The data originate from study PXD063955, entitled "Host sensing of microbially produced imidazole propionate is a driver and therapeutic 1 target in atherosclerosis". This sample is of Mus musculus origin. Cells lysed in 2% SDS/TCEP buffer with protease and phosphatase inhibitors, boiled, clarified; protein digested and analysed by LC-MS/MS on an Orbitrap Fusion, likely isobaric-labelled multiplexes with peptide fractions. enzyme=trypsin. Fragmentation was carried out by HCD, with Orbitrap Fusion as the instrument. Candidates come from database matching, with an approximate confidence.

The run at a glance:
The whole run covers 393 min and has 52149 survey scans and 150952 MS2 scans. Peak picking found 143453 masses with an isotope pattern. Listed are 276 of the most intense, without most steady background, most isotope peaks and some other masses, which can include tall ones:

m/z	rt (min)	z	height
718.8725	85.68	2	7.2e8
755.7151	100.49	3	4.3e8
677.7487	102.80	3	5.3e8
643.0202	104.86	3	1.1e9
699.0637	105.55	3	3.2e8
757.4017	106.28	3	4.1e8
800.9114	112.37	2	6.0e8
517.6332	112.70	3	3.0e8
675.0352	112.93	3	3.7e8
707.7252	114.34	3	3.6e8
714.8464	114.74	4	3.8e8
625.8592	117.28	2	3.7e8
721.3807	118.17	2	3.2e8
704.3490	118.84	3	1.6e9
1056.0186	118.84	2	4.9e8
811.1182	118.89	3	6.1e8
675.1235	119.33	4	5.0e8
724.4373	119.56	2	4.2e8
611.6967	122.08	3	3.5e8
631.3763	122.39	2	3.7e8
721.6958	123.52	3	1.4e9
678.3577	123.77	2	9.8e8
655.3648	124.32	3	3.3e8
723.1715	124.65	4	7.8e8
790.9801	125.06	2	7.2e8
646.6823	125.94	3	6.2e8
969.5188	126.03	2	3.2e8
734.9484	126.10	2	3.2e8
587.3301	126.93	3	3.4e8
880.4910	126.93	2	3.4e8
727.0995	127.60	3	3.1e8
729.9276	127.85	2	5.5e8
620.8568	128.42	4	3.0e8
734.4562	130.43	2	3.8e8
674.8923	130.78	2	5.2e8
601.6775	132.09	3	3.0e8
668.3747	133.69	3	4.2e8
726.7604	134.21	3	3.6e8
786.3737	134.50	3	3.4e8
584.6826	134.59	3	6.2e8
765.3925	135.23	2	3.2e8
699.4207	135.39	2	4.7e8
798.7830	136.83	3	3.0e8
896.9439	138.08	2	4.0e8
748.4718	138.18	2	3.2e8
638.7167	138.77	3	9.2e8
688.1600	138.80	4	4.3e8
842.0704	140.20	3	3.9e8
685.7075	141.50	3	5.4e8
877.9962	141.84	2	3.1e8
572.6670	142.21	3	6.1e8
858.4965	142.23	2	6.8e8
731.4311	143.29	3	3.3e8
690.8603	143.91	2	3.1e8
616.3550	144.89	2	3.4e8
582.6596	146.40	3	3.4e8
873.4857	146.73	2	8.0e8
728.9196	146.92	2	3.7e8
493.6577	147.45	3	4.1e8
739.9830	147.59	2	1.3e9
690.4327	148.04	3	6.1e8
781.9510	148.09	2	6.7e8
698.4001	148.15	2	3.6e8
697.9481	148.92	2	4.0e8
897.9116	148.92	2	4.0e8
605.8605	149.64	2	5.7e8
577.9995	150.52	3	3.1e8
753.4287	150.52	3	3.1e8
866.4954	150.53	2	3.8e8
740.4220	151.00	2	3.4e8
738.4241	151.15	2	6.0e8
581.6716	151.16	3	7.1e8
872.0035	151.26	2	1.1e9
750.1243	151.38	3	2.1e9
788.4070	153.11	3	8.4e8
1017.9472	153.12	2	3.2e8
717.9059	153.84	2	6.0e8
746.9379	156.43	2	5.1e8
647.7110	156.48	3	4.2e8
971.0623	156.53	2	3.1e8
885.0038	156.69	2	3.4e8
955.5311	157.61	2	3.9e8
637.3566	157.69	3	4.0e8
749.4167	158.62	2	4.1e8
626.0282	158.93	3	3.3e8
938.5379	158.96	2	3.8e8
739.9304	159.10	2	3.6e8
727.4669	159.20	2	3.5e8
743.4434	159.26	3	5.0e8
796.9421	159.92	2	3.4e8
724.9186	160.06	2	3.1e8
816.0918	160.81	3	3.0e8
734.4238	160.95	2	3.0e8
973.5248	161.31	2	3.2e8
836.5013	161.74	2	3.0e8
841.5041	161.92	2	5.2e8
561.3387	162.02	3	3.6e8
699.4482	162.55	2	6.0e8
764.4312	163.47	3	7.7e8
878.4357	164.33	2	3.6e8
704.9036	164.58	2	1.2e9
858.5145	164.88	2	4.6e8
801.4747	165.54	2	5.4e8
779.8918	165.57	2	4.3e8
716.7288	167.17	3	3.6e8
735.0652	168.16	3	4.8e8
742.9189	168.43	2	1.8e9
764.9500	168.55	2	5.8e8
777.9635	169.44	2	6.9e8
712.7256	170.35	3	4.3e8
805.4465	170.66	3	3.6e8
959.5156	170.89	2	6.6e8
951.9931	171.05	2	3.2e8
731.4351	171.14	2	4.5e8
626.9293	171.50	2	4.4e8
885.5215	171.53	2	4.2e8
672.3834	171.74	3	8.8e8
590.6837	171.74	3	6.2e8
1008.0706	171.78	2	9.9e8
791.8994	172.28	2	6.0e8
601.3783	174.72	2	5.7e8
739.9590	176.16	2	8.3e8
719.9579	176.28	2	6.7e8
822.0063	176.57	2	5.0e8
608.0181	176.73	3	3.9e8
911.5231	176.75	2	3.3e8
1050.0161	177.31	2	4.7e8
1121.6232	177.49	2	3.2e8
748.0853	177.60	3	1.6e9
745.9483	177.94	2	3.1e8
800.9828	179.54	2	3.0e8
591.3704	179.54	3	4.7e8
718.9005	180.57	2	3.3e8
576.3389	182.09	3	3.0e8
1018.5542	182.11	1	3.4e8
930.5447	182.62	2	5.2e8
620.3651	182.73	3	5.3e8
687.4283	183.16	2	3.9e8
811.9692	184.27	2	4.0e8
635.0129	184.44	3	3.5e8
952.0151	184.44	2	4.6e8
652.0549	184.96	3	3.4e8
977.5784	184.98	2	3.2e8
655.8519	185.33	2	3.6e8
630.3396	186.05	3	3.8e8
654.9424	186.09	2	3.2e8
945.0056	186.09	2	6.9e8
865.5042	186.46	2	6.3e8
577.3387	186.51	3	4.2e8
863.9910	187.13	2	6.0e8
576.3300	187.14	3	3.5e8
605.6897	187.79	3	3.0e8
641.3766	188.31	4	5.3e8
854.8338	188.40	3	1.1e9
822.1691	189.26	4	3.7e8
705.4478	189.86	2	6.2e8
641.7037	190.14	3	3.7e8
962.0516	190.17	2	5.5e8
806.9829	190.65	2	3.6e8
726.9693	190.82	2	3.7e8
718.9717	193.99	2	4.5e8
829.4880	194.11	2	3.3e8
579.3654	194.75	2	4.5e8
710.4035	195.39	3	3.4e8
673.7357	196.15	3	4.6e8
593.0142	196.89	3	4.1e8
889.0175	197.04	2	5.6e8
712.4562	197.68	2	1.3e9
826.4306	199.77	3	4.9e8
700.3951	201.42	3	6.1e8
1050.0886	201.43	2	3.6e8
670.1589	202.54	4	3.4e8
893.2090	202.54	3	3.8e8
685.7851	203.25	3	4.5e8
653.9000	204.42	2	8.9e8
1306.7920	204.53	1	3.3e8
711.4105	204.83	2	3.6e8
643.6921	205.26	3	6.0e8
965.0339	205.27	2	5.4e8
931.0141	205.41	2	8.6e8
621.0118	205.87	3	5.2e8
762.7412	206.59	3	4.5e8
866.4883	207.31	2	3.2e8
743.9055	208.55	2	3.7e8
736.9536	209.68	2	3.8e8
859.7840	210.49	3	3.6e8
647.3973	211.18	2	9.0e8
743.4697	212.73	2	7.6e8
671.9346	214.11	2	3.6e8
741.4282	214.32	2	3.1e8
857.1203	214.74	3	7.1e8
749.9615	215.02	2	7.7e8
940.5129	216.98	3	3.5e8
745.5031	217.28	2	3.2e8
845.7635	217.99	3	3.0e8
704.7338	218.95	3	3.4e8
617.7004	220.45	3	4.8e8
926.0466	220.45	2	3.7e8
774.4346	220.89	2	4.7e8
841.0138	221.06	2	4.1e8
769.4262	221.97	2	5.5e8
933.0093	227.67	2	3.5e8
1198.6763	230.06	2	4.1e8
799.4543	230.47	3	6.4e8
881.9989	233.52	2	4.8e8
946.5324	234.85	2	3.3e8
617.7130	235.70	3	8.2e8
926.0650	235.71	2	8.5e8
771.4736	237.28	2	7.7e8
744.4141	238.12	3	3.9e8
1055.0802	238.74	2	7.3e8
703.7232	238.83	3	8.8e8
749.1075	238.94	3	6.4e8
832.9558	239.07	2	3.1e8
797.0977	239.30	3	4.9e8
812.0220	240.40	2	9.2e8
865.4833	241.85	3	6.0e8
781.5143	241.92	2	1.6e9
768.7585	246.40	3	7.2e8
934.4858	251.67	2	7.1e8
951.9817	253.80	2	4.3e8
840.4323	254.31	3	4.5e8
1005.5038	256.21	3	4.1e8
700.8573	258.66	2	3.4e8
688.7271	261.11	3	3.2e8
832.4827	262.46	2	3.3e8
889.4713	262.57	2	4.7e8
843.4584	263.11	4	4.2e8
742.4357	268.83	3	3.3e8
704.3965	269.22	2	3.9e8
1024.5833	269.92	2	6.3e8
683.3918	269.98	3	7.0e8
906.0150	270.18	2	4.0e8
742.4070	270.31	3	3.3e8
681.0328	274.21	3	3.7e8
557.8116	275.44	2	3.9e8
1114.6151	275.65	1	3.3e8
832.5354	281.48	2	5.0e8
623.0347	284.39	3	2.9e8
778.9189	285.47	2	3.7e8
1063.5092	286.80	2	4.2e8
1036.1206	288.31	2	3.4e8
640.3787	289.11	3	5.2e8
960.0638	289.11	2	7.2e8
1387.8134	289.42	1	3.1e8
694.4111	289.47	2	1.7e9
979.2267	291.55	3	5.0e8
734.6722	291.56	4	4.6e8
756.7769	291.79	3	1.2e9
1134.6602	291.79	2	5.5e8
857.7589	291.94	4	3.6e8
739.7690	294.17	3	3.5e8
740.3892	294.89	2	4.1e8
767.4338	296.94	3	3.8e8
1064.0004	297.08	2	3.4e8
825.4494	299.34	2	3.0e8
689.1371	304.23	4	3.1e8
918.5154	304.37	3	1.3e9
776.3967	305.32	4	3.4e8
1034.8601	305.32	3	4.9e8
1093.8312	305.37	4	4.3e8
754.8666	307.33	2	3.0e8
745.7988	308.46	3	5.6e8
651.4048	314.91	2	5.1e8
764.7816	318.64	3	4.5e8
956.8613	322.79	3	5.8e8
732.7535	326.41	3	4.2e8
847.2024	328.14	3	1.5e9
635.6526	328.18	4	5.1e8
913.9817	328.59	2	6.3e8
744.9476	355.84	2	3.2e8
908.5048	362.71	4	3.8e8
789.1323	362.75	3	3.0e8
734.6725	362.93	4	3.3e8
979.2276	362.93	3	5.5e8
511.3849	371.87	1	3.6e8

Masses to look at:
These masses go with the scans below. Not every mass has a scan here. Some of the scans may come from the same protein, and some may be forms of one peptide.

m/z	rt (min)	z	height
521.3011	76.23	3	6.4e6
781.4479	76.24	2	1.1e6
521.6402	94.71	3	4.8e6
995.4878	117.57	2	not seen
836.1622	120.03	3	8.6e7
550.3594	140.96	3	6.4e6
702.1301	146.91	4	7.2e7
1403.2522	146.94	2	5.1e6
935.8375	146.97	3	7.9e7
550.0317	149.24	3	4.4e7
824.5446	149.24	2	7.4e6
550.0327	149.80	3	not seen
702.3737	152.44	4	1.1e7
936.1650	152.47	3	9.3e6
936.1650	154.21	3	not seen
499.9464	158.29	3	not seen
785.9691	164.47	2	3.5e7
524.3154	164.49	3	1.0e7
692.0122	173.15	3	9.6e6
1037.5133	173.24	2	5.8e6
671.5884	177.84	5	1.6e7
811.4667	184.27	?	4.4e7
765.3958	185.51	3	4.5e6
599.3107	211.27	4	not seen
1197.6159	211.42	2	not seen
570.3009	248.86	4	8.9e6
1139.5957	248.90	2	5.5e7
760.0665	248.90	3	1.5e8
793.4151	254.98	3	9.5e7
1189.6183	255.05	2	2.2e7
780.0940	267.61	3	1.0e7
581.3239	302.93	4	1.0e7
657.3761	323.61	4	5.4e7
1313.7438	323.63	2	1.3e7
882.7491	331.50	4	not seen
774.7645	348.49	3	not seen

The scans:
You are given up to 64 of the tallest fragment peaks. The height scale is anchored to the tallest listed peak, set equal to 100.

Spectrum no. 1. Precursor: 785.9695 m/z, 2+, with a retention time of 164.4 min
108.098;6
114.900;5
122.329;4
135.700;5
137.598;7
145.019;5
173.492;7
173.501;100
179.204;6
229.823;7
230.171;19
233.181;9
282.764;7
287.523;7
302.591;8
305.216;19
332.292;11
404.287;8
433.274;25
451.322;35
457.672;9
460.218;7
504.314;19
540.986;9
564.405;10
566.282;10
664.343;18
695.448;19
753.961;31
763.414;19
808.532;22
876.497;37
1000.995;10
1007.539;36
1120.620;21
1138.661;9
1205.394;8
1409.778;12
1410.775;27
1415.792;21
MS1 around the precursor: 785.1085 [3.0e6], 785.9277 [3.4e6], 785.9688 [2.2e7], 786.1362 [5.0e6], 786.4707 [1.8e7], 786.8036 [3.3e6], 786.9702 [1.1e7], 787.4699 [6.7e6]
Best hit: [TMTpro]-QAC[Carbamidomethyl]VLMIK[TMTpro] [very high, 99%]
Ion assignments:
- b5, 876.497
- b6, 1007.539
- y1, 451.322
- b1, 433.274
- y4, 808.532
- b7, 1120.620
- b2, 504.314
- cleaved tag, 305.216
- b4, 763.414
- y3, 695.448
- b3, 664.343
- y2, 564.405
- y7, 1138.661

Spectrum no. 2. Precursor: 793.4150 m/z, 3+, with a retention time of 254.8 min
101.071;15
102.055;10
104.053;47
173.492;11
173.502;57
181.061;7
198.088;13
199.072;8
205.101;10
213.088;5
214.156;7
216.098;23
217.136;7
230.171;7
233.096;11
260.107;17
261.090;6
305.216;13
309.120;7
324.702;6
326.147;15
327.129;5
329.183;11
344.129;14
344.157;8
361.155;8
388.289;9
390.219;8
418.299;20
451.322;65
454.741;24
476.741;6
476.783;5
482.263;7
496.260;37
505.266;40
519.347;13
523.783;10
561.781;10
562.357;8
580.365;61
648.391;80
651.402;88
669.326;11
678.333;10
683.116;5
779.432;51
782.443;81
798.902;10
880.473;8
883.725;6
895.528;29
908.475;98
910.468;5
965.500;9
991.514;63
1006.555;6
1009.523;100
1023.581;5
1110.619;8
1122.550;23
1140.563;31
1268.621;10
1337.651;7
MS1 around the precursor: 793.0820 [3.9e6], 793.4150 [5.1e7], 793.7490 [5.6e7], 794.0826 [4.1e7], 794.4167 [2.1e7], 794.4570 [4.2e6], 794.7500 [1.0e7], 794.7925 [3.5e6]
Best hit: [TMTpro]-LTEMETMQSQLMAEK[TMTpro] [very high, 99%]
Ion assignments:
- b6, 1009.523
- b5, 908.475
- y3, 651.402
- y4, 782.443
- b3, 648.391
- y1, 451.322
- b6-H2O, 991.514
- y2, 580.365
- b4, 779.432
- Imm-M, 104.053
- b7, 1140.563
- y5, 895.528
- int QS, 216.098
- b7-H2O, 1122.550
- b1, 418.299
- int MQ, 260.107
- Imm-Q, 101.071
- int QSQ-H2O, 326.147
- b2, 519.347
- cleaved tag, 305.216
- int QS-H2O, 198.088
- int TM, 233.096
- int SQL, 329.183
- b8, 1268.621
- int TM-CO, 205.101
- Imm-E, 102.055
- int TMQ, 361.155
- y7, 1110.619
- y2-H2O, 562.357
- int QSQ, 344.157
- b9-H2O, 1337.651
- y6-NH3, 1006.555
- int EM, 261.090
- y6, 1023.581

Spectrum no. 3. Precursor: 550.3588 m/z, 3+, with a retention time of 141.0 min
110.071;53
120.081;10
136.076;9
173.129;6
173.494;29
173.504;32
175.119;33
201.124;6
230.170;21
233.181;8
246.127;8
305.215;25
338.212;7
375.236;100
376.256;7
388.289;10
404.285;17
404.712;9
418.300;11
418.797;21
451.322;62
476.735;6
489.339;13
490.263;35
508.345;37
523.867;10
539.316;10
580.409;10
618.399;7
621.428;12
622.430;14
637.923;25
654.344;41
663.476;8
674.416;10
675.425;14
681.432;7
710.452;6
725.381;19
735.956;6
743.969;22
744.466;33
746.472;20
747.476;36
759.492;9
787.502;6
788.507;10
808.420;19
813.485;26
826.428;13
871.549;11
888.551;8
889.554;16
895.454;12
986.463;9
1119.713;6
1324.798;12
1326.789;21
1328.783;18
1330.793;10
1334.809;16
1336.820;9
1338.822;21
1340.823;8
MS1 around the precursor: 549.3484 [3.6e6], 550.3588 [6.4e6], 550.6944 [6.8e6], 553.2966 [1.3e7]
Best hit: [TMTpro]-VK[TMTpro]PLLN[Deamidated]SIR [very high, 99%]
Ion assignments:
- y3, 375.236
- y4, 490.263
- y1, 175.119
- y7, 813.485
- b6²⁺, 637.923
- cleaved tag, 305.215
- b2²⁺, 418.797
- b1, 404.285
- b4²⁺, 523.867
- b5²⁺, 580.409
- b7²⁺, 681.432

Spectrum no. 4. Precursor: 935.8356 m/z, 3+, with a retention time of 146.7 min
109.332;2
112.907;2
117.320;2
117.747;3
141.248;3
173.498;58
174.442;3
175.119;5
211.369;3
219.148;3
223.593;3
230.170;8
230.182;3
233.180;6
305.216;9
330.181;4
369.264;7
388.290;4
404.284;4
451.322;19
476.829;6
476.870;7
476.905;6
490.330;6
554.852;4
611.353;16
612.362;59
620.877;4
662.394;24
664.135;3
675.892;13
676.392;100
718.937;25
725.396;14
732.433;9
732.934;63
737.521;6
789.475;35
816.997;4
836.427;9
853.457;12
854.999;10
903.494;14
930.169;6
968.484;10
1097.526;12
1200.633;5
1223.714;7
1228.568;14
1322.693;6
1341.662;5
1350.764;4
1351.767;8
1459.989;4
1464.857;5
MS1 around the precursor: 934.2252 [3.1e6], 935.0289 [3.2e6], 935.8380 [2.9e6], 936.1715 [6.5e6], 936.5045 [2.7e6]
Best hit: [TMTpro]-K[TMTpro]LEEDQIIMEDQNC[Carbamidomethyl]K[TMTpro] [very high, 99%]
Ion assignments:
- b6²⁺, 676.392
- b7²⁺, 732.934
- b5²⁺, 612.362
- b8²⁺, 789.475
- y1, 451.322
- y2, 611.353
- y3, 725.396
- y7, 1228.568
- y6, 1097.526
- y4, 853.457
- b9²⁺, 854.999
- y5, 968.484
- cleaved tag, 305.216
- y4-NH3, 836.427
- b6, 1351.767
- b1²⁺, 369.264
- b5, 1223.714
- b3²⁺, 490.330
- parent-NH3³⁺, 930.169
- b1, 737.521
- y8, 1341.662
- b7, 1464.857
- b4²⁺, 554.852

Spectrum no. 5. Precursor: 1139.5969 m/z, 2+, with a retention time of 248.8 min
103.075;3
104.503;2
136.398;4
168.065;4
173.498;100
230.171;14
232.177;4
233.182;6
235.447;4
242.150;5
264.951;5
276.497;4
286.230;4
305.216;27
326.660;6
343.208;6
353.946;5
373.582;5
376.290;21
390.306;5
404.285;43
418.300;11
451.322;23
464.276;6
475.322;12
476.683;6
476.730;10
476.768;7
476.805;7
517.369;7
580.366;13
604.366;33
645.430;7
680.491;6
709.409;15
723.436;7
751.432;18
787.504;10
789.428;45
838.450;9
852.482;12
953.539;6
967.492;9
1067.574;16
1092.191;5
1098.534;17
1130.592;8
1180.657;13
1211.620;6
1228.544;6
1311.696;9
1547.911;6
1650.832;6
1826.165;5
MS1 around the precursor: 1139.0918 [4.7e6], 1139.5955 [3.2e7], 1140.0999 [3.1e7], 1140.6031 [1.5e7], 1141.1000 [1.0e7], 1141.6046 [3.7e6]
Best hit: [TMTpro]-VAEFTTNLMEEEEK[TMTpro] [very high, 99%]
Ion assignments:
- b1, 404.285
- b3, 604.366
- cleaved tag, 305.216
- y1, 451.322
- a1, 376.290
- b4, 751.432
- y6, 1098.534
- b7, 1067.574
- y3, 709.409
- y2, 580.366
- b8, 1180.657
- b5, 852.482
- b2, 475.322
- y5, 967.492
- b9, 1311.696
- y4, 838.450
- parent-H2O²⁺, 1130.592
- a4, 723.436
- b6, 953.539
- y7, 1211.620

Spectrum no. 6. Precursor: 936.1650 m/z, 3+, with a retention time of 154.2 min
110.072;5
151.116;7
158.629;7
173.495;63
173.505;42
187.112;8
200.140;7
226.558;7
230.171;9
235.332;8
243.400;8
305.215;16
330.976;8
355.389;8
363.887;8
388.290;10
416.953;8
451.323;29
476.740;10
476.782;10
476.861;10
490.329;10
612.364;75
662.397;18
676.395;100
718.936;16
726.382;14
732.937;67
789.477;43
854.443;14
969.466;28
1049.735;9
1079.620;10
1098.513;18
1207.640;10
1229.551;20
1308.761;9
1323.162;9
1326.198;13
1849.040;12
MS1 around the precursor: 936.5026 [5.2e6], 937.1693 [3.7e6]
Against scan 4, the neutral mass is about 0.99 Da heavier. Shared peaks include scan 4's b3²⁺, b5²⁺, b6²⁺, b7²⁺, b8²⁺ and y1. Shifted by that mass: that scan's y3 to 726.382, y4 to 854.443, y5 to 969.466, y6 to 1098.513, y7 to 1229.551.
Best hit: [TMTpro]-K[TMTpro]LEEDQIIMEDQN[Deamidated]C[Carbamidomethyl]K[TMTpro] [very high, 98%]
Ion assignments:
- b6²⁺, 676.395
- b5²⁺, 612.364
- b7²⁺, 732.937
- b8²⁺, 789.477
- y1, 451.323
- y5, 969.466
- y7, 1229.551
- y6, 1098.513
- cleaved tag, 305.215
- y4, 854.443
- y3, 726.382
- b3²⁺, 490.329

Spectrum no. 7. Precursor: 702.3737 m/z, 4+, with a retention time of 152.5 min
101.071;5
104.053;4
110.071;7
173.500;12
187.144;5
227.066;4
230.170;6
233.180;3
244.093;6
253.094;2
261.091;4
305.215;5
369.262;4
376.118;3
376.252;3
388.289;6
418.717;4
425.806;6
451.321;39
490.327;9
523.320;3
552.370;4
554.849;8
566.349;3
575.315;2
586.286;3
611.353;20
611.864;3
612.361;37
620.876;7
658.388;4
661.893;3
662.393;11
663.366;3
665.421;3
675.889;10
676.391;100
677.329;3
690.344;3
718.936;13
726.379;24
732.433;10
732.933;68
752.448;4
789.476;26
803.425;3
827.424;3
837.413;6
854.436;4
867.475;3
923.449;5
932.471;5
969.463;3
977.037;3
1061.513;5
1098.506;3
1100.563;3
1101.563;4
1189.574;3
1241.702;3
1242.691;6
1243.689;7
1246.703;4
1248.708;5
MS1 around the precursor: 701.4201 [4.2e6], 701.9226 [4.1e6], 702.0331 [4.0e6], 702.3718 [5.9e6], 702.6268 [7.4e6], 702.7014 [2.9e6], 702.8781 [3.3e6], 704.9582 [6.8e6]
Same neutral mass as scan 6, at another charge, but 2 min earlier. Recurring here: scan 6's b6²⁺, b7²⁺, b8²⁺, y1, y3, y4, y5 and y6.
Best hit: [TMTpro]-K[TMTpro]LEEDQIIMEDQN[Deamidated]C[Carbamidomethyl]K[TMTpro] [very high, 99%]
Ion assignments:
- b6²⁺, 676.391
- b7²⁺, 732.933
- y1, 451.321
- b5²⁺, 612.361
- b8²⁺, 789.476
- y3, 726.379
- y2, 611.353
- b3²⁺, 490.327
- b4²⁺, 554.849
- b2²⁺, 425.806
- y4-NH3, 837.413
- int DQ, 244.093
- cleaved tag, 305.215
- Imm-Q, 101.071
- b1²⁺, 369.262
- Imm-M, 104.053
- int ME, 261.091
- y4, 854.436
- y5, 969.463
- int MED, 376.118
- b11²⁺, 977.037
- y6, 1098.506

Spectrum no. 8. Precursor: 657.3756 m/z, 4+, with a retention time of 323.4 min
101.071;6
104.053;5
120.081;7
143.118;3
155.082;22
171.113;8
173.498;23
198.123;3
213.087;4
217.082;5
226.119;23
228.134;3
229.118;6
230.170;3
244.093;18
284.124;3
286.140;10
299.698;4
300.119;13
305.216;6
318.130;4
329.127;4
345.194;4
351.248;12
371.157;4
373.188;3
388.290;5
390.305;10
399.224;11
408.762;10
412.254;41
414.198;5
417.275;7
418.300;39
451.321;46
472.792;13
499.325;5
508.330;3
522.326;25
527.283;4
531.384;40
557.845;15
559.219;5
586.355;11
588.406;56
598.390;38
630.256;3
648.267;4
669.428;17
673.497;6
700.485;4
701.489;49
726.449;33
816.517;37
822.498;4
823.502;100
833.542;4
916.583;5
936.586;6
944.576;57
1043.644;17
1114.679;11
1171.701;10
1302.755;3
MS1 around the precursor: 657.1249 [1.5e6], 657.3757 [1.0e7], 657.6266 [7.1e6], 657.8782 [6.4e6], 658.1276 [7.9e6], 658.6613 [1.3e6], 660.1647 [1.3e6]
Best hit: [TMTpro]-IIGLDQVAGMSETALPGAFK[TMTpro] [very high, 99%]
Ion assignments:
- y5, 823.502
- b6, 944.576
- b3, 588.406
- b4, 701.489
- y1, 451.321
- y5²⁺, 412.254
- b2, 531.384
- b1, 418.300
- y2, 598.390
- b5, 816.517
- y4, 726.449
- int PGA, 226.119
- int PG, 155.082
- int DQ, 244.093
- y3, 669.428
- b7, 1043.644
- int SET-H2O, 300.119
- int IGLD, 399.224
- b8, 1114.679
- b9, 1171.701
- int GLD, 286.140
- a1, 390.305
- int IG, 171.113
- Imm-F, 120.081
- a4, 673.497
- cleaved tag, 305.216
- Imm-Q, 101.071
- int LD, 229.118
- y6, 936.586
- a6, 916.583
- int GLDQ, 414.198
- int SE, 217.082
- Imm-M, 104.053
- y2²⁺, 299.698
- int SET, 318.130
- int PGAF, 373.188
- int QV, 228.134
- int IG-CO, 143.118
- b10, 1302.755

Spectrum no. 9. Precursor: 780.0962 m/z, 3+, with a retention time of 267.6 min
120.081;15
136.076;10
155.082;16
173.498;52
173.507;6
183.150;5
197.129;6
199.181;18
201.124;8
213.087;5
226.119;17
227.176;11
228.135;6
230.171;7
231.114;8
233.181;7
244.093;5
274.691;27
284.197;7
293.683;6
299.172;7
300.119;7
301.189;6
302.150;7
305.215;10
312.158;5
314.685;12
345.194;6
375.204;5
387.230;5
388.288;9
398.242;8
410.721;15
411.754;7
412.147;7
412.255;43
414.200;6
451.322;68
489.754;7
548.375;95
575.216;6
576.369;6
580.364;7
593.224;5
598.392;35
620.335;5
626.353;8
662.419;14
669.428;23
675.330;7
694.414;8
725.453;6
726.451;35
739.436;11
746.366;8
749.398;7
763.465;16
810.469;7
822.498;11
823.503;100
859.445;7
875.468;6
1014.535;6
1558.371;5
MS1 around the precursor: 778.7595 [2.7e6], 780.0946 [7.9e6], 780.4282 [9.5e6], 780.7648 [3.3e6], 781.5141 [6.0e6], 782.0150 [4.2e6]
Relative to scan 8, this peptide measures about 288.21 Da lighter. Shared peaks include scan 8's y1, y2, y3, y4, y5 and y5²⁺. Moved by the same mass: that scan's b10 to 1014.535.
Best hit: IIGLDQVAGM[Oxidation]SETALPGAFK[TMTpro] [very high, 99%]
Ion assignments:
- y5, 823.503
- y1, 451.322
- y5²⁺, 412.255
- y4, 726.451
- y2, 598.392
- y3, 669.428
- a2, 199.181
- int PGA, 226.119
- int PG, 155.082
- Imm-F, 120.081
- b2, 227.176
- b7, 739.436
- cleaved tag, 305.215
- b3, 284.197
- int QVA, 299.172
- b8, 810.469
- b10, 1014.535
- int GLDQ, 414.200
- int QV, 228.135
- int DQ, 244.093

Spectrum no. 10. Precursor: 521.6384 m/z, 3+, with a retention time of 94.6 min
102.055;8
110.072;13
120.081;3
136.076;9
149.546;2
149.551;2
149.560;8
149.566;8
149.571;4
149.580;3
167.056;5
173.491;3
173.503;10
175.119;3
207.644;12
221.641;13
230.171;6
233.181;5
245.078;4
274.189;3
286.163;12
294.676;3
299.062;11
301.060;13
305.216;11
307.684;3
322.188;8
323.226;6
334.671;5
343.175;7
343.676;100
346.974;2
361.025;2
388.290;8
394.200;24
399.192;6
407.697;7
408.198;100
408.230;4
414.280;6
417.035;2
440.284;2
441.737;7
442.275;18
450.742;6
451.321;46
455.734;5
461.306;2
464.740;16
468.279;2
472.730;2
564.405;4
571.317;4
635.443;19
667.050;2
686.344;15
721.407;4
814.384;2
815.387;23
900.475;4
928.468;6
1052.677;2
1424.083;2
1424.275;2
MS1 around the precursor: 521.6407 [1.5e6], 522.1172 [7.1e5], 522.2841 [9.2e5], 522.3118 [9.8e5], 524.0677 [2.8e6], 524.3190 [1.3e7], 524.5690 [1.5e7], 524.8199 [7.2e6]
Best hit: [TMTpro]-HEDELLAK[TMTpro] [very high, 98%]
Ion assignments:
- b3²⁺, 343.676
- b4²⁺, 408.198
- y1, 451.321
- b4, 815.387
- y3, 635.443
- b1, 442.275
- b5²⁺, 464.740
- b3, 686.344
- b1²⁺, 221.641
- Imm-H, 110.072
- b2²⁺, 286.163
- cleaved tag, 305.216
- Imm-E, 102.055
- b4-H2O²⁺, 399.192
- b5, 928.468
- a1, 414.280
- b5-H2O²⁺, 455.734
- b3-H2O²⁺, 334.671
- a5, 900.475
- b2, 571.317
- int ED, 245.078

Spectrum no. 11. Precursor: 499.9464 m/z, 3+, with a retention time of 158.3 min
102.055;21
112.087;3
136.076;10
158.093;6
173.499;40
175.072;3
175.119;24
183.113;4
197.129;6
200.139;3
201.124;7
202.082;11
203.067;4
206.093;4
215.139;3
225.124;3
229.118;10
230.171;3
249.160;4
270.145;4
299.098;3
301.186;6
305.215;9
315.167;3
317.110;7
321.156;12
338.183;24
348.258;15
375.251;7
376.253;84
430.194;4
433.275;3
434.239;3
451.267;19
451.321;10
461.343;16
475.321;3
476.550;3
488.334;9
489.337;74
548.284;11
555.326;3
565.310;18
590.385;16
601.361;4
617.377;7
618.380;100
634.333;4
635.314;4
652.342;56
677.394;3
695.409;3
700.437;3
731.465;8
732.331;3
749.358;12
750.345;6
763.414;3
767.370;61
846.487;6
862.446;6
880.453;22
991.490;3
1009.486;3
Best hit: [TMTpro]-ALELDSNLYR [very high, 99%]
Ion assignments:
- b3, 618.380
- b1, 376.253
- b2, 489.337
- y6, 767.370
- y5, 652.342
- y2, 338.183
- y1, 175.119
- y7, 880.453
- Imm-E, 102.055
- y3, 451.267
- y4, 565.310
- a2, 461.343
- a3, 590.385
- a1, 348.258
- y2-NH3, 321.156
- y6-H2O, 749.358
- y4-NH3, 548.284
- int SN, 202.082
- Imm-Y, 136.076
- int LD, 229.118
- cleaved tag, 305.215
- b4, 731.465
- int LD-CO, 201.124
- int DSN, 317.110
- y7-H2O, 862.446
- y1-NH3, 158.093
- y6-NH3, 750.345
- b5, 846.487
- y5-NH3, 635.314
- y5-H2O, 634.333
- int DS, 203.067
- int LDSN, 430.194
- y3-NH3, 434.239
- int DSN-H2O, 299.098
- y8-H2O, 991.490
- Imm-R-NH3, 112.087
- int SNL, 315.167
- int DS-CO, 175.072

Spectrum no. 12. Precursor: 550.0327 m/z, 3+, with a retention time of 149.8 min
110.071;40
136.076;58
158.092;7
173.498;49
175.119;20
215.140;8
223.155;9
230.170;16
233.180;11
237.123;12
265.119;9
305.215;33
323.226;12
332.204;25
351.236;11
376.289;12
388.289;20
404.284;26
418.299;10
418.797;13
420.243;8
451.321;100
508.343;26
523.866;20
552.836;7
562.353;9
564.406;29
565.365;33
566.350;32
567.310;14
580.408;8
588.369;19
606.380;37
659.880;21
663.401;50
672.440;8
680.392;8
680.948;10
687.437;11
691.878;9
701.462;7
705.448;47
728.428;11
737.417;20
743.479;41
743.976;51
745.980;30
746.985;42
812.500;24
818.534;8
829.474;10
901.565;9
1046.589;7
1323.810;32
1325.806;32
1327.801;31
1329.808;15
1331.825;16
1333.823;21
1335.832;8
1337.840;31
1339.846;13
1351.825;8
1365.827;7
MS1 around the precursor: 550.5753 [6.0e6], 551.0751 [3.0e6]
Against scan 3, this peptide measures about 0.98 Da lighter. The peaks in common include that scan's b1, b2²⁺, b4²⁺, b5²⁺ and y1. Shifted by that mass, divided by the ion's charge: that scan's b7²⁺ to 680.948, y7 to 812.500.
Best hit: [TMTpro]-VK[TMTpro]PLLNSIR [high, 90%]
Ion assignments:
- cleaved tag, 305.215
- b1, 404.284
- y7, 812.500
- y1, 175.119
- b4²⁺, 523.866
- b2²⁺, 418.797
- a1, 376.289
- b7²⁺, 680.948
- b5²⁺, 580.408
- y1-NH3, 158.092

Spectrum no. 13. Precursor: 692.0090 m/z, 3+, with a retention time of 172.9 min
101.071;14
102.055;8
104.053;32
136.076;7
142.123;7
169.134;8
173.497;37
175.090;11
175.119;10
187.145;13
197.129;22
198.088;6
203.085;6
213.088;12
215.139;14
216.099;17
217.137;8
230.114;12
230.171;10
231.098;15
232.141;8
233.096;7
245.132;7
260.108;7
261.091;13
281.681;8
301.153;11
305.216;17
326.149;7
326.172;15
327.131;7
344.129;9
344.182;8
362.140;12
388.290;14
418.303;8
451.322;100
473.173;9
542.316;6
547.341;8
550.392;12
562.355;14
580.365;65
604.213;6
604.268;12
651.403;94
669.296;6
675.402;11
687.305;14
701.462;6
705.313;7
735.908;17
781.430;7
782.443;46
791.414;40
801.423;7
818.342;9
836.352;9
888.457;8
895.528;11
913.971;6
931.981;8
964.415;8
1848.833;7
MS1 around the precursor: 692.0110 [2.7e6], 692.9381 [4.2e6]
Relative to scan 2, this peptide measures about 304.22 Da lighter. Recurring here: that scan's y1, y2, y3, y4 and y5. Shifted by that mass: that scan's b3 to 344.182, b5 to 604.268, b6 to 705.313, b7 to 836.352, b8 to 964.415.
Best hit: LTEMETMQSQLMAEK[TMTpro] [very high, 99%]
Ion assignments:
- y1, 451.322
- y3, 651.403
- y2, 580.365
- y4, 782.443
- Imm-M, 104.053
- b2-H2O, 197.129
- cleaved tag, 305.216
- int QS, 216.099
- b3-H2O, 326.172
- int TE, 231.098
- Imm-Q, 101.071
- b6-H2O, 687.305
- b2, 215.139
- y2-H2O, 562.355
- int EM, 261.091
- a2, 187.145
- int TEM, 362.140
- int TE-H2O, 213.088
- b5, 604.268
- y5, 895.528
- int MA-CO, 175.090
- b7, 836.352
- b7-H2O, 818.342
- int TEM-H2O, 344.129
- b3, 344.182
- Imm-E, 102.055
- b8, 964.415
- int LM-CO, 217.137
- y2-H2O²⁺, 281.681
- int MQ, 260.108
- b6, 705.313
- int TM, 233.096
- int LM, 245.132
- int MA, 203.085
- int QS-H2O, 198.088

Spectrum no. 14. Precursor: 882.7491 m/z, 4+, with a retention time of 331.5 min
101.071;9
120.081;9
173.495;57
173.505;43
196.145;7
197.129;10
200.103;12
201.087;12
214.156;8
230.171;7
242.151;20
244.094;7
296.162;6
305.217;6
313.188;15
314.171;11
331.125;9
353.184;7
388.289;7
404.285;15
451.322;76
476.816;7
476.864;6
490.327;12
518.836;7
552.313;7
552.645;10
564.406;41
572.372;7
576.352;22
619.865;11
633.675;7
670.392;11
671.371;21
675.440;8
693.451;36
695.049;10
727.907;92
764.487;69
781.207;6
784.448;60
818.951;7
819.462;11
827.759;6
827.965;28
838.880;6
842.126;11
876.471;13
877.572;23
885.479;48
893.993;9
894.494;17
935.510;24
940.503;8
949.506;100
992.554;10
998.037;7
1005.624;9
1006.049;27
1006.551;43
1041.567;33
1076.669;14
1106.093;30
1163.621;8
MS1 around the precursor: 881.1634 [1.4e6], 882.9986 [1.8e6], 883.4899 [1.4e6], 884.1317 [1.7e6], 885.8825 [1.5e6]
Best hit: [TMTpro]-K[TMTpro]LEGDSTDLSDQIAELQAQIAELK[TMTpro] [very high, 99%]
Ion assignments:
- b12²⁺, 949.506
- b8²⁺, 727.907
- y1, 451.322
- y4, 764.487
- b9²⁺, 784.448
- b11²⁺, 885.479
- b13²⁺ iso1, 1006.551
- y2, 564.406
- y3, 693.451
- b14²⁺, 1041.567
- b15²⁺, 1106.093
- b10²⁺, 827.965
- b13²⁺, 1006.049
- y5, 877.572
- b5²⁺, 576.352
- int QI, 242.151
- int QIA, 313.188
- y7, 1076.669
- b11-H2O²⁺, 876.471
- b3²⁺, 490.327
- int AE, 201.087
- int QA, 200.103
- b6²⁺, 619.865
- b7²⁺, 670.392
- int IAE, 314.171
- int SDQ, 331.125
- Imm-Q, 101.071
- y6, 1005.624
- int QI-CO, 214.156
- y3-H2O, 675.440
- b12-H2O²⁺, 940.503
- b4²⁺, 518.836
- int DQ, 244.094
- cleaved tag, 305.217
- int IAE-H2O, 296.162

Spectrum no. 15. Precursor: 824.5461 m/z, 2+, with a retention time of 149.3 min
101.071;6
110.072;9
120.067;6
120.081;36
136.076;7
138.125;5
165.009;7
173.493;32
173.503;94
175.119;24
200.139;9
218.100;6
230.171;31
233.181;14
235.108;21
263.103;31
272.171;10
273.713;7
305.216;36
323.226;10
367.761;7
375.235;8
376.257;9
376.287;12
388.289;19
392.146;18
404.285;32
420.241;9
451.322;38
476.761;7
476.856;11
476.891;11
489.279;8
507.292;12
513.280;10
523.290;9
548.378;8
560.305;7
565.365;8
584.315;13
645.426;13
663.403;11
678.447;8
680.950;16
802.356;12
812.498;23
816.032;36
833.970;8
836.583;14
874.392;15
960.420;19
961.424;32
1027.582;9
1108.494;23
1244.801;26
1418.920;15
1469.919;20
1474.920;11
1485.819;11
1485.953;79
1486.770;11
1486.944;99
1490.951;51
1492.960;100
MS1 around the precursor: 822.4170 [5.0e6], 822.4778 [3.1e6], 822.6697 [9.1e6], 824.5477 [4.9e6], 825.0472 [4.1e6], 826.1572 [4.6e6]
Same neutral mass as scan 12, in a different charge state. Shared peaks include that scan's b1, b7²⁺, y1 and y7.
Best hit: [TMTpro]-VK[TMTpro]PLLNSIR [very high, 99%]
Ion assignments:
- parent-NH3²⁺, 816.032
- cleaved tag, 305.216
- b1, 404.285
- y8, 1244.801
- y1, 175.119
- y7, 812.498
- b7²⁺, 680.950
- b2, 836.583
- a1, 376.287
- y4, 489.279
- y3, 375.235

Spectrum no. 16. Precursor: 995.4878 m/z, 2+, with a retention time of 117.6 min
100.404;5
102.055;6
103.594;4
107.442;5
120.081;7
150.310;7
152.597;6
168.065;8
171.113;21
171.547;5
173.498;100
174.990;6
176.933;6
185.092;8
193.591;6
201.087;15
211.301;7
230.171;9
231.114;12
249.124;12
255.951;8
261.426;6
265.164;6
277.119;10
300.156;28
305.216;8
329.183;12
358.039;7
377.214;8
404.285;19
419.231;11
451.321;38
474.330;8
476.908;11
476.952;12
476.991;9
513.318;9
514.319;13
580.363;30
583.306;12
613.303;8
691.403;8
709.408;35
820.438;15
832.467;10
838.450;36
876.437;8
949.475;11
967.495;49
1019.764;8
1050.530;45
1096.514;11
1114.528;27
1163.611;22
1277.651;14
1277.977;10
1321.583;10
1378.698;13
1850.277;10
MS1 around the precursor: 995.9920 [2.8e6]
Relative to scan 5, this peptide measures about 288.22 Da lighter. Shared peaks include that scan's y1, y2, y3, y4 and y5.
Best hit: VAEFTTNLM[Oxidation]EEEEK[TMTpro] [very high, 99%]
Ion assignments:
- y5, 967.495
- y6-CH4SO, 1050.530
- y1, 451.321
- y4, 838.450
- y3, 709.408
- y2, 580.363
- b3, 300.156
- y6, 1114.528
- y7-CH4SO, 1163.611
- b2, 171.113
- y4-H2O, 820.438
- y8-CH4SO, 1277.651
- y9-CH4SO, 1378.698
- int TNL, 329.183
- y5-H2O, 949.475
- y6-H2O, 1096.514
- cleaved tag, 305.216
- y3-H2O, 691.403
- Imm-F, 120.081
- Imm-E, 102.055

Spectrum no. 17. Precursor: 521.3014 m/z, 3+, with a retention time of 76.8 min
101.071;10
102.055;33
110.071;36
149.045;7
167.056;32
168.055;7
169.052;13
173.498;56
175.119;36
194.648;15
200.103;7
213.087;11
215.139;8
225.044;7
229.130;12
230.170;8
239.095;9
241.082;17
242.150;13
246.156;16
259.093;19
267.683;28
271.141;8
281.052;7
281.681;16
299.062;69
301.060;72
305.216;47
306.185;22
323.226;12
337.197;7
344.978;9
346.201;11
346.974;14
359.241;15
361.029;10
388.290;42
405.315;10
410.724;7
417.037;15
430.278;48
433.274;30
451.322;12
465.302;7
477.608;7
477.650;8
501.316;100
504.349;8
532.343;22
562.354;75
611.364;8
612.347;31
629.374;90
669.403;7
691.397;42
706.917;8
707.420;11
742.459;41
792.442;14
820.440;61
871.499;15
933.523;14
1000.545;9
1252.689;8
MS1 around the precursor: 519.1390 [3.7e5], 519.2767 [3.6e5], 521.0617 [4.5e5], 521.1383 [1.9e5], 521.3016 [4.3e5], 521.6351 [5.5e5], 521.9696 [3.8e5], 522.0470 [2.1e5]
Best hit: K[TMTpro]EEELQAALAR [very high, 98%]
Ion assignments:
- y5, 501.316
- y6, 629.374
- b2, 562.354
- b4, 820.440
- y4, 430.278
- cleaved tag, 305.216
- b3, 691.397
- y7, 742.459
- y1, 175.119
- Imm-E, 102.055
- y6-NH3, 612.347
- int EE, 259.093
- int EE-H2O, 241.082
- y2, 246.156
- b2²⁺, 281.681
- y3, 359.241
- y8, 871.499
- b5, 933.523
- a4, 792.442
- int LQ, 242.150
- y2-NH3, 229.130
- b3²⁺, 346.201
- Imm-Q, 101.071
- a1, 405.315
- y9, 1000.545
- int QAA, 271.141
- b4²⁺, 410.724
- b3-H2O²⁺, 337.197
- int QA, 200.103

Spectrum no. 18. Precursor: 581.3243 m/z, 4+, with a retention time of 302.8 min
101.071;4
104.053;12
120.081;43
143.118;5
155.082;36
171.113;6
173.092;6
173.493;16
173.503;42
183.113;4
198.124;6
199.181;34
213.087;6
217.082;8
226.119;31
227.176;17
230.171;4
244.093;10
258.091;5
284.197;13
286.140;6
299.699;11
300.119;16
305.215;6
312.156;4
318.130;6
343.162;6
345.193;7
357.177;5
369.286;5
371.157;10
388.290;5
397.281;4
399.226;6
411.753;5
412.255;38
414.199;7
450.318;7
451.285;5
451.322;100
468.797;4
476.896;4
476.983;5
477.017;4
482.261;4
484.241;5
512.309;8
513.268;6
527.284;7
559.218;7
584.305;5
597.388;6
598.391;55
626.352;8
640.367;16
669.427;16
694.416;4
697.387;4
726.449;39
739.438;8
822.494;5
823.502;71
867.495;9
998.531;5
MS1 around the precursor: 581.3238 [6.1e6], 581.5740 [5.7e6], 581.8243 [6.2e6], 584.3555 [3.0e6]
Against scan 8, this peptide measures about 304.21 Da lighter. Shared peaks include scan 8's y1, y2, y2²⁺, y3, y4, y5 and y5²⁺. Moved by the same mass: scan 8's b2 to 227.176, b3 to 284.197, b4 to 397.281, b5 to 512.309, b6 to 640.367.
Best hit: IIGLDQVAGMSETALPGAFK[TMTpro] [very high, 99%]
Ion assignments:
- y1, 451.322
- y5, 823.502
- y2, 598.391
- Imm-F, 120.081
- y4, 726.449
- y5²⁺, 412.255
- int PG, 155.082
- a2, 199.181
- int PGA, 226.119
- b2, 227.176
- y3, 669.427
- b6, 640.367
- int SET-H2O, 300.119
- b3, 284.197
- Imm-M, 104.053
- y2²⁺, 299.699
- int DQ, 244.093
- b9, 867.495
- int SE, 217.082
- b7, 739.438
- b5, 512.309
- int GLDQ, 414.199
- int IGLD, 399.226
- int IG, 171.113
- int TA, 173.092
- cleaved tag, 305.215
- int DQV, 343.162
- int SET, 318.130
- int GLD, 286.140
- int IG-CO, 143.118
- b10, 998.531
- int LDQ, 357.177
- a4, 369.286
- b4, 397.281
- Imm-Q, 101.071
- y6²⁺, 468.797

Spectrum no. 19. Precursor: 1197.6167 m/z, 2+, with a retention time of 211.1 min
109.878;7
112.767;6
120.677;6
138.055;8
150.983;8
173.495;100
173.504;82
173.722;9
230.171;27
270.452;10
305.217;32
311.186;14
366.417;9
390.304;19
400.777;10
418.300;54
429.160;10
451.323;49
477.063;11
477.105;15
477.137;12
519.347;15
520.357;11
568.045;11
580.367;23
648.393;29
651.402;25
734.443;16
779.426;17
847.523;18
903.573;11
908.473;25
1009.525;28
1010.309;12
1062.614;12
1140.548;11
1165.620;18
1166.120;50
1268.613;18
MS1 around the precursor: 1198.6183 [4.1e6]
Against scan 2, the neutral mass is about 16.00 Da heavier. Shared peaks include that scan's b4, b5, b6, b7, b8, y1, y2 and y3.
Best hit: [TMTpro]-LTEMETMQSQLM[Oxidation]AEK[TMTpro] [high, 90%] or [TMTpro]-LTEMETM[Oxidation]QSQLMAEK[TMTpro] [very low, 5%]
Ion assignments for the leading candidate:
- b1, 418.300
- y1, 451.323
- cleaved tag, 305.217
- b3, 648.393
- b6, 1009.525
- y3, 651.402
- b5, 908.473
- y2, 580.367
- a1, 390.304
- b8, 1268.613
- parent-CH4SO²⁺, 1165.620
- y5-CH4SO, 847.523
- b4, 779.426
- y4-CH4SO, 734.443
- b2, 519.347
- y7-CH4SO, 1062.614
- b7, 1140.548

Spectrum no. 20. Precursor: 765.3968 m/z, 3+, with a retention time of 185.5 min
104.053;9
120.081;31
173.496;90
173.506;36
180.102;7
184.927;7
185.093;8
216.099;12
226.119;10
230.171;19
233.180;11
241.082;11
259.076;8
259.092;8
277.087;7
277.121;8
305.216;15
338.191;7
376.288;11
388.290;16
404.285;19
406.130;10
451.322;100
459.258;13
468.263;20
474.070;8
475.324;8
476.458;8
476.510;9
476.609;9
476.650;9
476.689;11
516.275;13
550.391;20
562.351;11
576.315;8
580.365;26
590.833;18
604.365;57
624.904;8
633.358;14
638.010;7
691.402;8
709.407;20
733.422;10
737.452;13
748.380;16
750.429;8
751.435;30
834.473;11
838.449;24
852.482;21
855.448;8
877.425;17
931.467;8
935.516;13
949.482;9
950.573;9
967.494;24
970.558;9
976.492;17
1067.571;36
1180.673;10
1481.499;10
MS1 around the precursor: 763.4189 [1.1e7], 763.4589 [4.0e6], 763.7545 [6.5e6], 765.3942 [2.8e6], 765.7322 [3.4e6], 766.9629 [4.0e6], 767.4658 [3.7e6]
Compared with scan 16, the neutral mass is about 304.21 Da heavier. Recurring here: that scan's y1, y2, y3, y4 and y5. Moved by the same mass: that scan's b2 to 475.324, b3 to 604.365.
Best hit: [TMTpro]-VAEFTTNLM[Oxidation]EEEEK[TMTpro] [very high, 99%]
Ion assignments:
- y1, 451.322
- b3, 604.365
- b7, 1067.571
- Imm-F, 120.081
- b4, 751.435
- y2, 580.365
- y4, 838.449
- y5, 967.494
- b5, 852.482
- y3, 709.407
- b1, 404.285
- cleaved tag, 305.216
- b6-H2O, 935.516
- int TN, 216.099
- int EE-H2O, 241.082
- a1, 376.288
- b5-H2O, 834.473
- y2-H2O, 562.351
- b4-H2O, 733.422
- int M[Oxidation]EE, 406.130
- Imm-M, 104.053
- y5-H2O, 949.482
- int EF, 277.121
- y3-H2O, 691.402
- int EE, 259.092
- b2, 475.324
- int M[Oxidation]E-H2O, 259.076
- int M[Oxidation]E, 277.087

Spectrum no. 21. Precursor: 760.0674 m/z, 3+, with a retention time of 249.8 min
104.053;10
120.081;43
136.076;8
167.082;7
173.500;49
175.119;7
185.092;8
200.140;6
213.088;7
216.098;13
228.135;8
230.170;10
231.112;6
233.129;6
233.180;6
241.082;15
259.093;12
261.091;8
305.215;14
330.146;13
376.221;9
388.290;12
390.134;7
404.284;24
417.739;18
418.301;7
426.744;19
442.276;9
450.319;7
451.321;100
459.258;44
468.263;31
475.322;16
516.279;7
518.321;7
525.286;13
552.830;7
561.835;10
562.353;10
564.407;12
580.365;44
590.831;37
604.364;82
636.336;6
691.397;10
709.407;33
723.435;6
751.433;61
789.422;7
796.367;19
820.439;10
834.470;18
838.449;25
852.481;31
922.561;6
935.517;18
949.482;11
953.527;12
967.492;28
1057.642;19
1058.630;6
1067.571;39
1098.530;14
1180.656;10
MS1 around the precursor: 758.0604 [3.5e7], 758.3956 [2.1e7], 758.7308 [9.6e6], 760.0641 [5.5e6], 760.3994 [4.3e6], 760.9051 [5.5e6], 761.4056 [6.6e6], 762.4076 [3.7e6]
Same neutral mass as scan 5, in a different charge state. The peaks in common include scan 5's b7, b8, y1, y2, y3, y4, y5 and y6.
Best hit: [TMTpro]-VAEFTTNLMEEEEK[TMTpro] [very high, 99%]
Ion assignments:
- y1, 451.321
- b3, 604.364
- b4, 751.433
- y2, 580.365
- Imm-F, 120.081
- b7, 1067.571
- y3, 709.407
- b5, 852.481
- y5, 967.492
- y4, 838.449
- b1, 404.284
- b6-H2O, 935.517
- b5-H2O, 834.470
- b2, 475.322
- int EE-H2O, 241.082
- y6, 1098.530
- cleaved tag, 305.215
- int TN, 216.098
- int EE, 259.093
- b6, 953.527
- y5-H2O, 949.482
- y4-H2O, 820.439
- b8, 1180.656
- y3-H2O, 691.397
- y2-H2O, 562.353
- Imm-M, 104.053
- int NL, 228.135
- int ME, 261.091
- int MEE, 390.134
- a4, 723.435
- int NL-CO, 200.140

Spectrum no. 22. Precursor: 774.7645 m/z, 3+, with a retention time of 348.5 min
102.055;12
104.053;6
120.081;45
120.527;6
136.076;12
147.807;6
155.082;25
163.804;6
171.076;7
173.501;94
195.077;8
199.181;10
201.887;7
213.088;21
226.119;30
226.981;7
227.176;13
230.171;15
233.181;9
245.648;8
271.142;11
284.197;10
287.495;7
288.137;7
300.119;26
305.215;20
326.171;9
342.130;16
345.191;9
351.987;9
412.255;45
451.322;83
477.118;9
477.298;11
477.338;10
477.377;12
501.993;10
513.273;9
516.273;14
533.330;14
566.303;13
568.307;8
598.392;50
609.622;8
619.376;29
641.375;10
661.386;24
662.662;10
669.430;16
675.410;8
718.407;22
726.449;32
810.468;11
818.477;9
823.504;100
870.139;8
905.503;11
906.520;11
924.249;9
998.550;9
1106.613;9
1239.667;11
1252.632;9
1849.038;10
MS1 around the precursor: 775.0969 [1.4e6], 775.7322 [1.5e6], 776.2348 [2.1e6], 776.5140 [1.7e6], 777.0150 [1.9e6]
The same neutral mass as scan 18, in a different charge state, but 46 min later. The peaks in common include scan 18's b2, b3, y1, y2, y3, y4, y5 and y5²⁺.
Best hit: IIGLDQVAGMSETALPGAFK[TMTpro] [high, 90%]
Ion assignments:
- y5, 823.504
- y1, 451.322
- y2, 598.392
- Imm-F, 120.081
- y5²⁺, 412.255
- y4, 726.449
- int PGA, 226.119
- cleaved tag, 305.215
- y3, 669.430
- b2, 227.176
- Imm-E, 102.055
- b8, 810.468
- a2, 199.181
- b3, 284.197
- Imm-M, 104.053

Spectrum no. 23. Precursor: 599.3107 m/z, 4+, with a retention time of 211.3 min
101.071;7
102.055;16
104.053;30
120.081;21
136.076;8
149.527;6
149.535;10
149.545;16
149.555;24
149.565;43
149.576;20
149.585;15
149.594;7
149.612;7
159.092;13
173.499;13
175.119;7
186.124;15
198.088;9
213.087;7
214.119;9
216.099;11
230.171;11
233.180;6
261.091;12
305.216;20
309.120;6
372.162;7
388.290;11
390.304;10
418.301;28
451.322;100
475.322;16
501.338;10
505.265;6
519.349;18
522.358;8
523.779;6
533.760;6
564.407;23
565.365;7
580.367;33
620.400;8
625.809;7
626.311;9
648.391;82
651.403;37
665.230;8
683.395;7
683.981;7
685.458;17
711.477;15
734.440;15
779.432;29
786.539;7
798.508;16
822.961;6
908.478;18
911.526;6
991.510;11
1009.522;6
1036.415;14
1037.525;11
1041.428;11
The same neutral mass as scan 19, at another charge and at about the same time. The peaks in common include scan 19's b2, b3, b4, b5, b6, y1, y2 and y3.
Best hit: [TMTpro]-LTEMETMQSQLM[Oxidation]AEK[TMTpro] [high, 90%] or [TMTpro]-LTEMETM[Oxidation]QSQLMAEK[TMTpro] [very low, 10%]
Ion assignments for the leading candidate:
- y1, 451.322
- b3, 648.391
- y3, 651.403
- y2, 580.367
- Imm-M, 104.053
- b4, 779.432
- b1, 418.301
- cleaved tag, 305.216
- b5, 908.478
- b2, 519.349
- Imm-E, 102.055
- y4-CH4SO, 734.440
- int EM, 261.091
- int QS, 216.099
- b6-H2O, 991.510
- b2-H2O, 501.338
- a1, 390.304
- int QS-H2O, 198.088
- a3, 620.400
- Imm-Q, 101.071
- b6, 1009.522
- y5, 911.526

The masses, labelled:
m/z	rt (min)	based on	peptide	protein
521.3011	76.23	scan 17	K[TMTpro]EEELQAALAR	Myh9 (or a close relative)
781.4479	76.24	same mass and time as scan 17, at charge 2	K[TMTpro]EEELQAALAR	Myh9 (or a close relative)
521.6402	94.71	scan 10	[TMTpro]-HEDELLAK[TMTpro]	Myh9
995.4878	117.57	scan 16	VAEFTTNLM[Oxidation]EEEEK[TMTpro]	Myh9
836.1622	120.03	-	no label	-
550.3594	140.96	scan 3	[TMTpro]-VK[TMTpro]PLLN[Deamidated]SIR	Myh9
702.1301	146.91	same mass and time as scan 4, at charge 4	[TMTpro]-K[TMTpro]LEEDQIIMEDQNC[Carbamidomethyl]K[TMTpro]	Myh9
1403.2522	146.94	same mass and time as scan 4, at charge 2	[TMTpro]-K[TMTpro]LEEDQIIMEDQNC[Carbamidomethyl]K[TMTpro]	Myh9
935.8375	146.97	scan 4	[TMTpro]-K[TMTpro]LEEDQIIMEDQNC[Carbamidomethyl]K[TMTpro]	Myh9
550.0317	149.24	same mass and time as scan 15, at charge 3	[TMTpro]-VK[TMTpro]PLLNSIR	Myh9
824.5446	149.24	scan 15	[TMTpro]-VK[TMTpro]PLLNSIR	Myh9
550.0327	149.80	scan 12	[TMTpro]-VK[TMTpro]PLLNSIR	Myh9
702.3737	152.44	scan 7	[TMTpro]-K[TMTpro]LEEDQIIMEDQN[Deamidated]C[Carbamidomethyl]K[TMTpro]	Myh9
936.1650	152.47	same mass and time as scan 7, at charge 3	[TMTpro]-K[TMTpro]LEEDQIIMEDQN[Deamidated]C[Carbamidomethyl]K[TMTpro]	Myh9
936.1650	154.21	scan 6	[TMTpro]-K[TMTpro]LEEDQIIMEDQN[Deamidated]C[Carbamidomethyl]K[TMTpro]	Myh9
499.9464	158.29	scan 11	[TMTpro]-ALELDSNLYR	Myh9
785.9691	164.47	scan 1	[TMTpro]-QAC[Carbamidomethyl]VLMIK[TMTpro]	Myh9
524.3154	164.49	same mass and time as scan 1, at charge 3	[TMTpro]-QAC[Carbamidomethyl]VLMIK[TMTpro]	Myh9
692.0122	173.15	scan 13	LTEMETMQSQLMAEK[TMTpro]	Myh9
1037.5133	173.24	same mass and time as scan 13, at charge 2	LTEMETMQSQLMAEK[TMTpro]	Myh9
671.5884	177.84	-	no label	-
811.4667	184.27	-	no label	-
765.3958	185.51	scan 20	[TMTpro]-VAEFTTNLM[Oxidation]EEEEK[TMTpro]	Myh9
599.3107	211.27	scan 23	[TMTpro]-LTEMETMQSQLM[Oxidation]AEK[TMTpro] (site uncertain)	Myh9
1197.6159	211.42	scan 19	[TMTpro]-LTEMETMQSQLM[Oxidation]AEK[TMTpro] (site uncertain)	Myh9
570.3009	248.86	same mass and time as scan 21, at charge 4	[TMTpro]-VAEFTTNLMEEEEK[TMTpro]	Myh9
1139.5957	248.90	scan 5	[TMTpro]-VAEFTTNLMEEEEK[TMTpro]	Myh9
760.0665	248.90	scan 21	[TMTpro]-VAEFTTNLMEEEEK[TMTpro]	Myh9
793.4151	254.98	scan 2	[TMTpro]-LTEMETMQSQLMAEK[TMTpro]	Myh9
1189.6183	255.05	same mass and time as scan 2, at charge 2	[TMTpro]-LTEMETMQSQLMAEK[TMTpro]	Myh9
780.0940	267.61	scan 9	IIGLDQVAGM[Oxidation]SETALPGAFK[TMTpro]	Myh9
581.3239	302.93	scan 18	IIGLDQVAGMSETALPGAFK[TMTpro]	Myh9
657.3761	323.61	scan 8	[TMTpro]-IIGLDQVAGMSETALPGAFK[TMTpro]	Myh9
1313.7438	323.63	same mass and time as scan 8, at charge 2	[TMTpro]-IIGLDQVAGMSETALPGAFK[TMTpro]	Myh9
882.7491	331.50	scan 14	[TMTpro]-K[TMTpro]LEGDSTDLSDQIAELQAQIAELK[TMTpro]	Myh9
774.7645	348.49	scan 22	IIGLDQVAGMSETALPGAFK[TMTpro]	Myh9

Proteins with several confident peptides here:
- Scans 1, 2, 3, 4, 5, 6, 7, 8, 9, 10, 11, 12, 13, 14, 15, 16, 17, 18, 19, 20, 21, 22 and 23: 10 peptides of Myosin-9 (Myh9, Q8VDD5). These scans cover residues 618-637, 738-755, 834-850, 868-882, 975-989, 1001-1014, 1052-1075 and 1081-1091 of its 1960 residues. 1 of the peptides could also come from a close relative.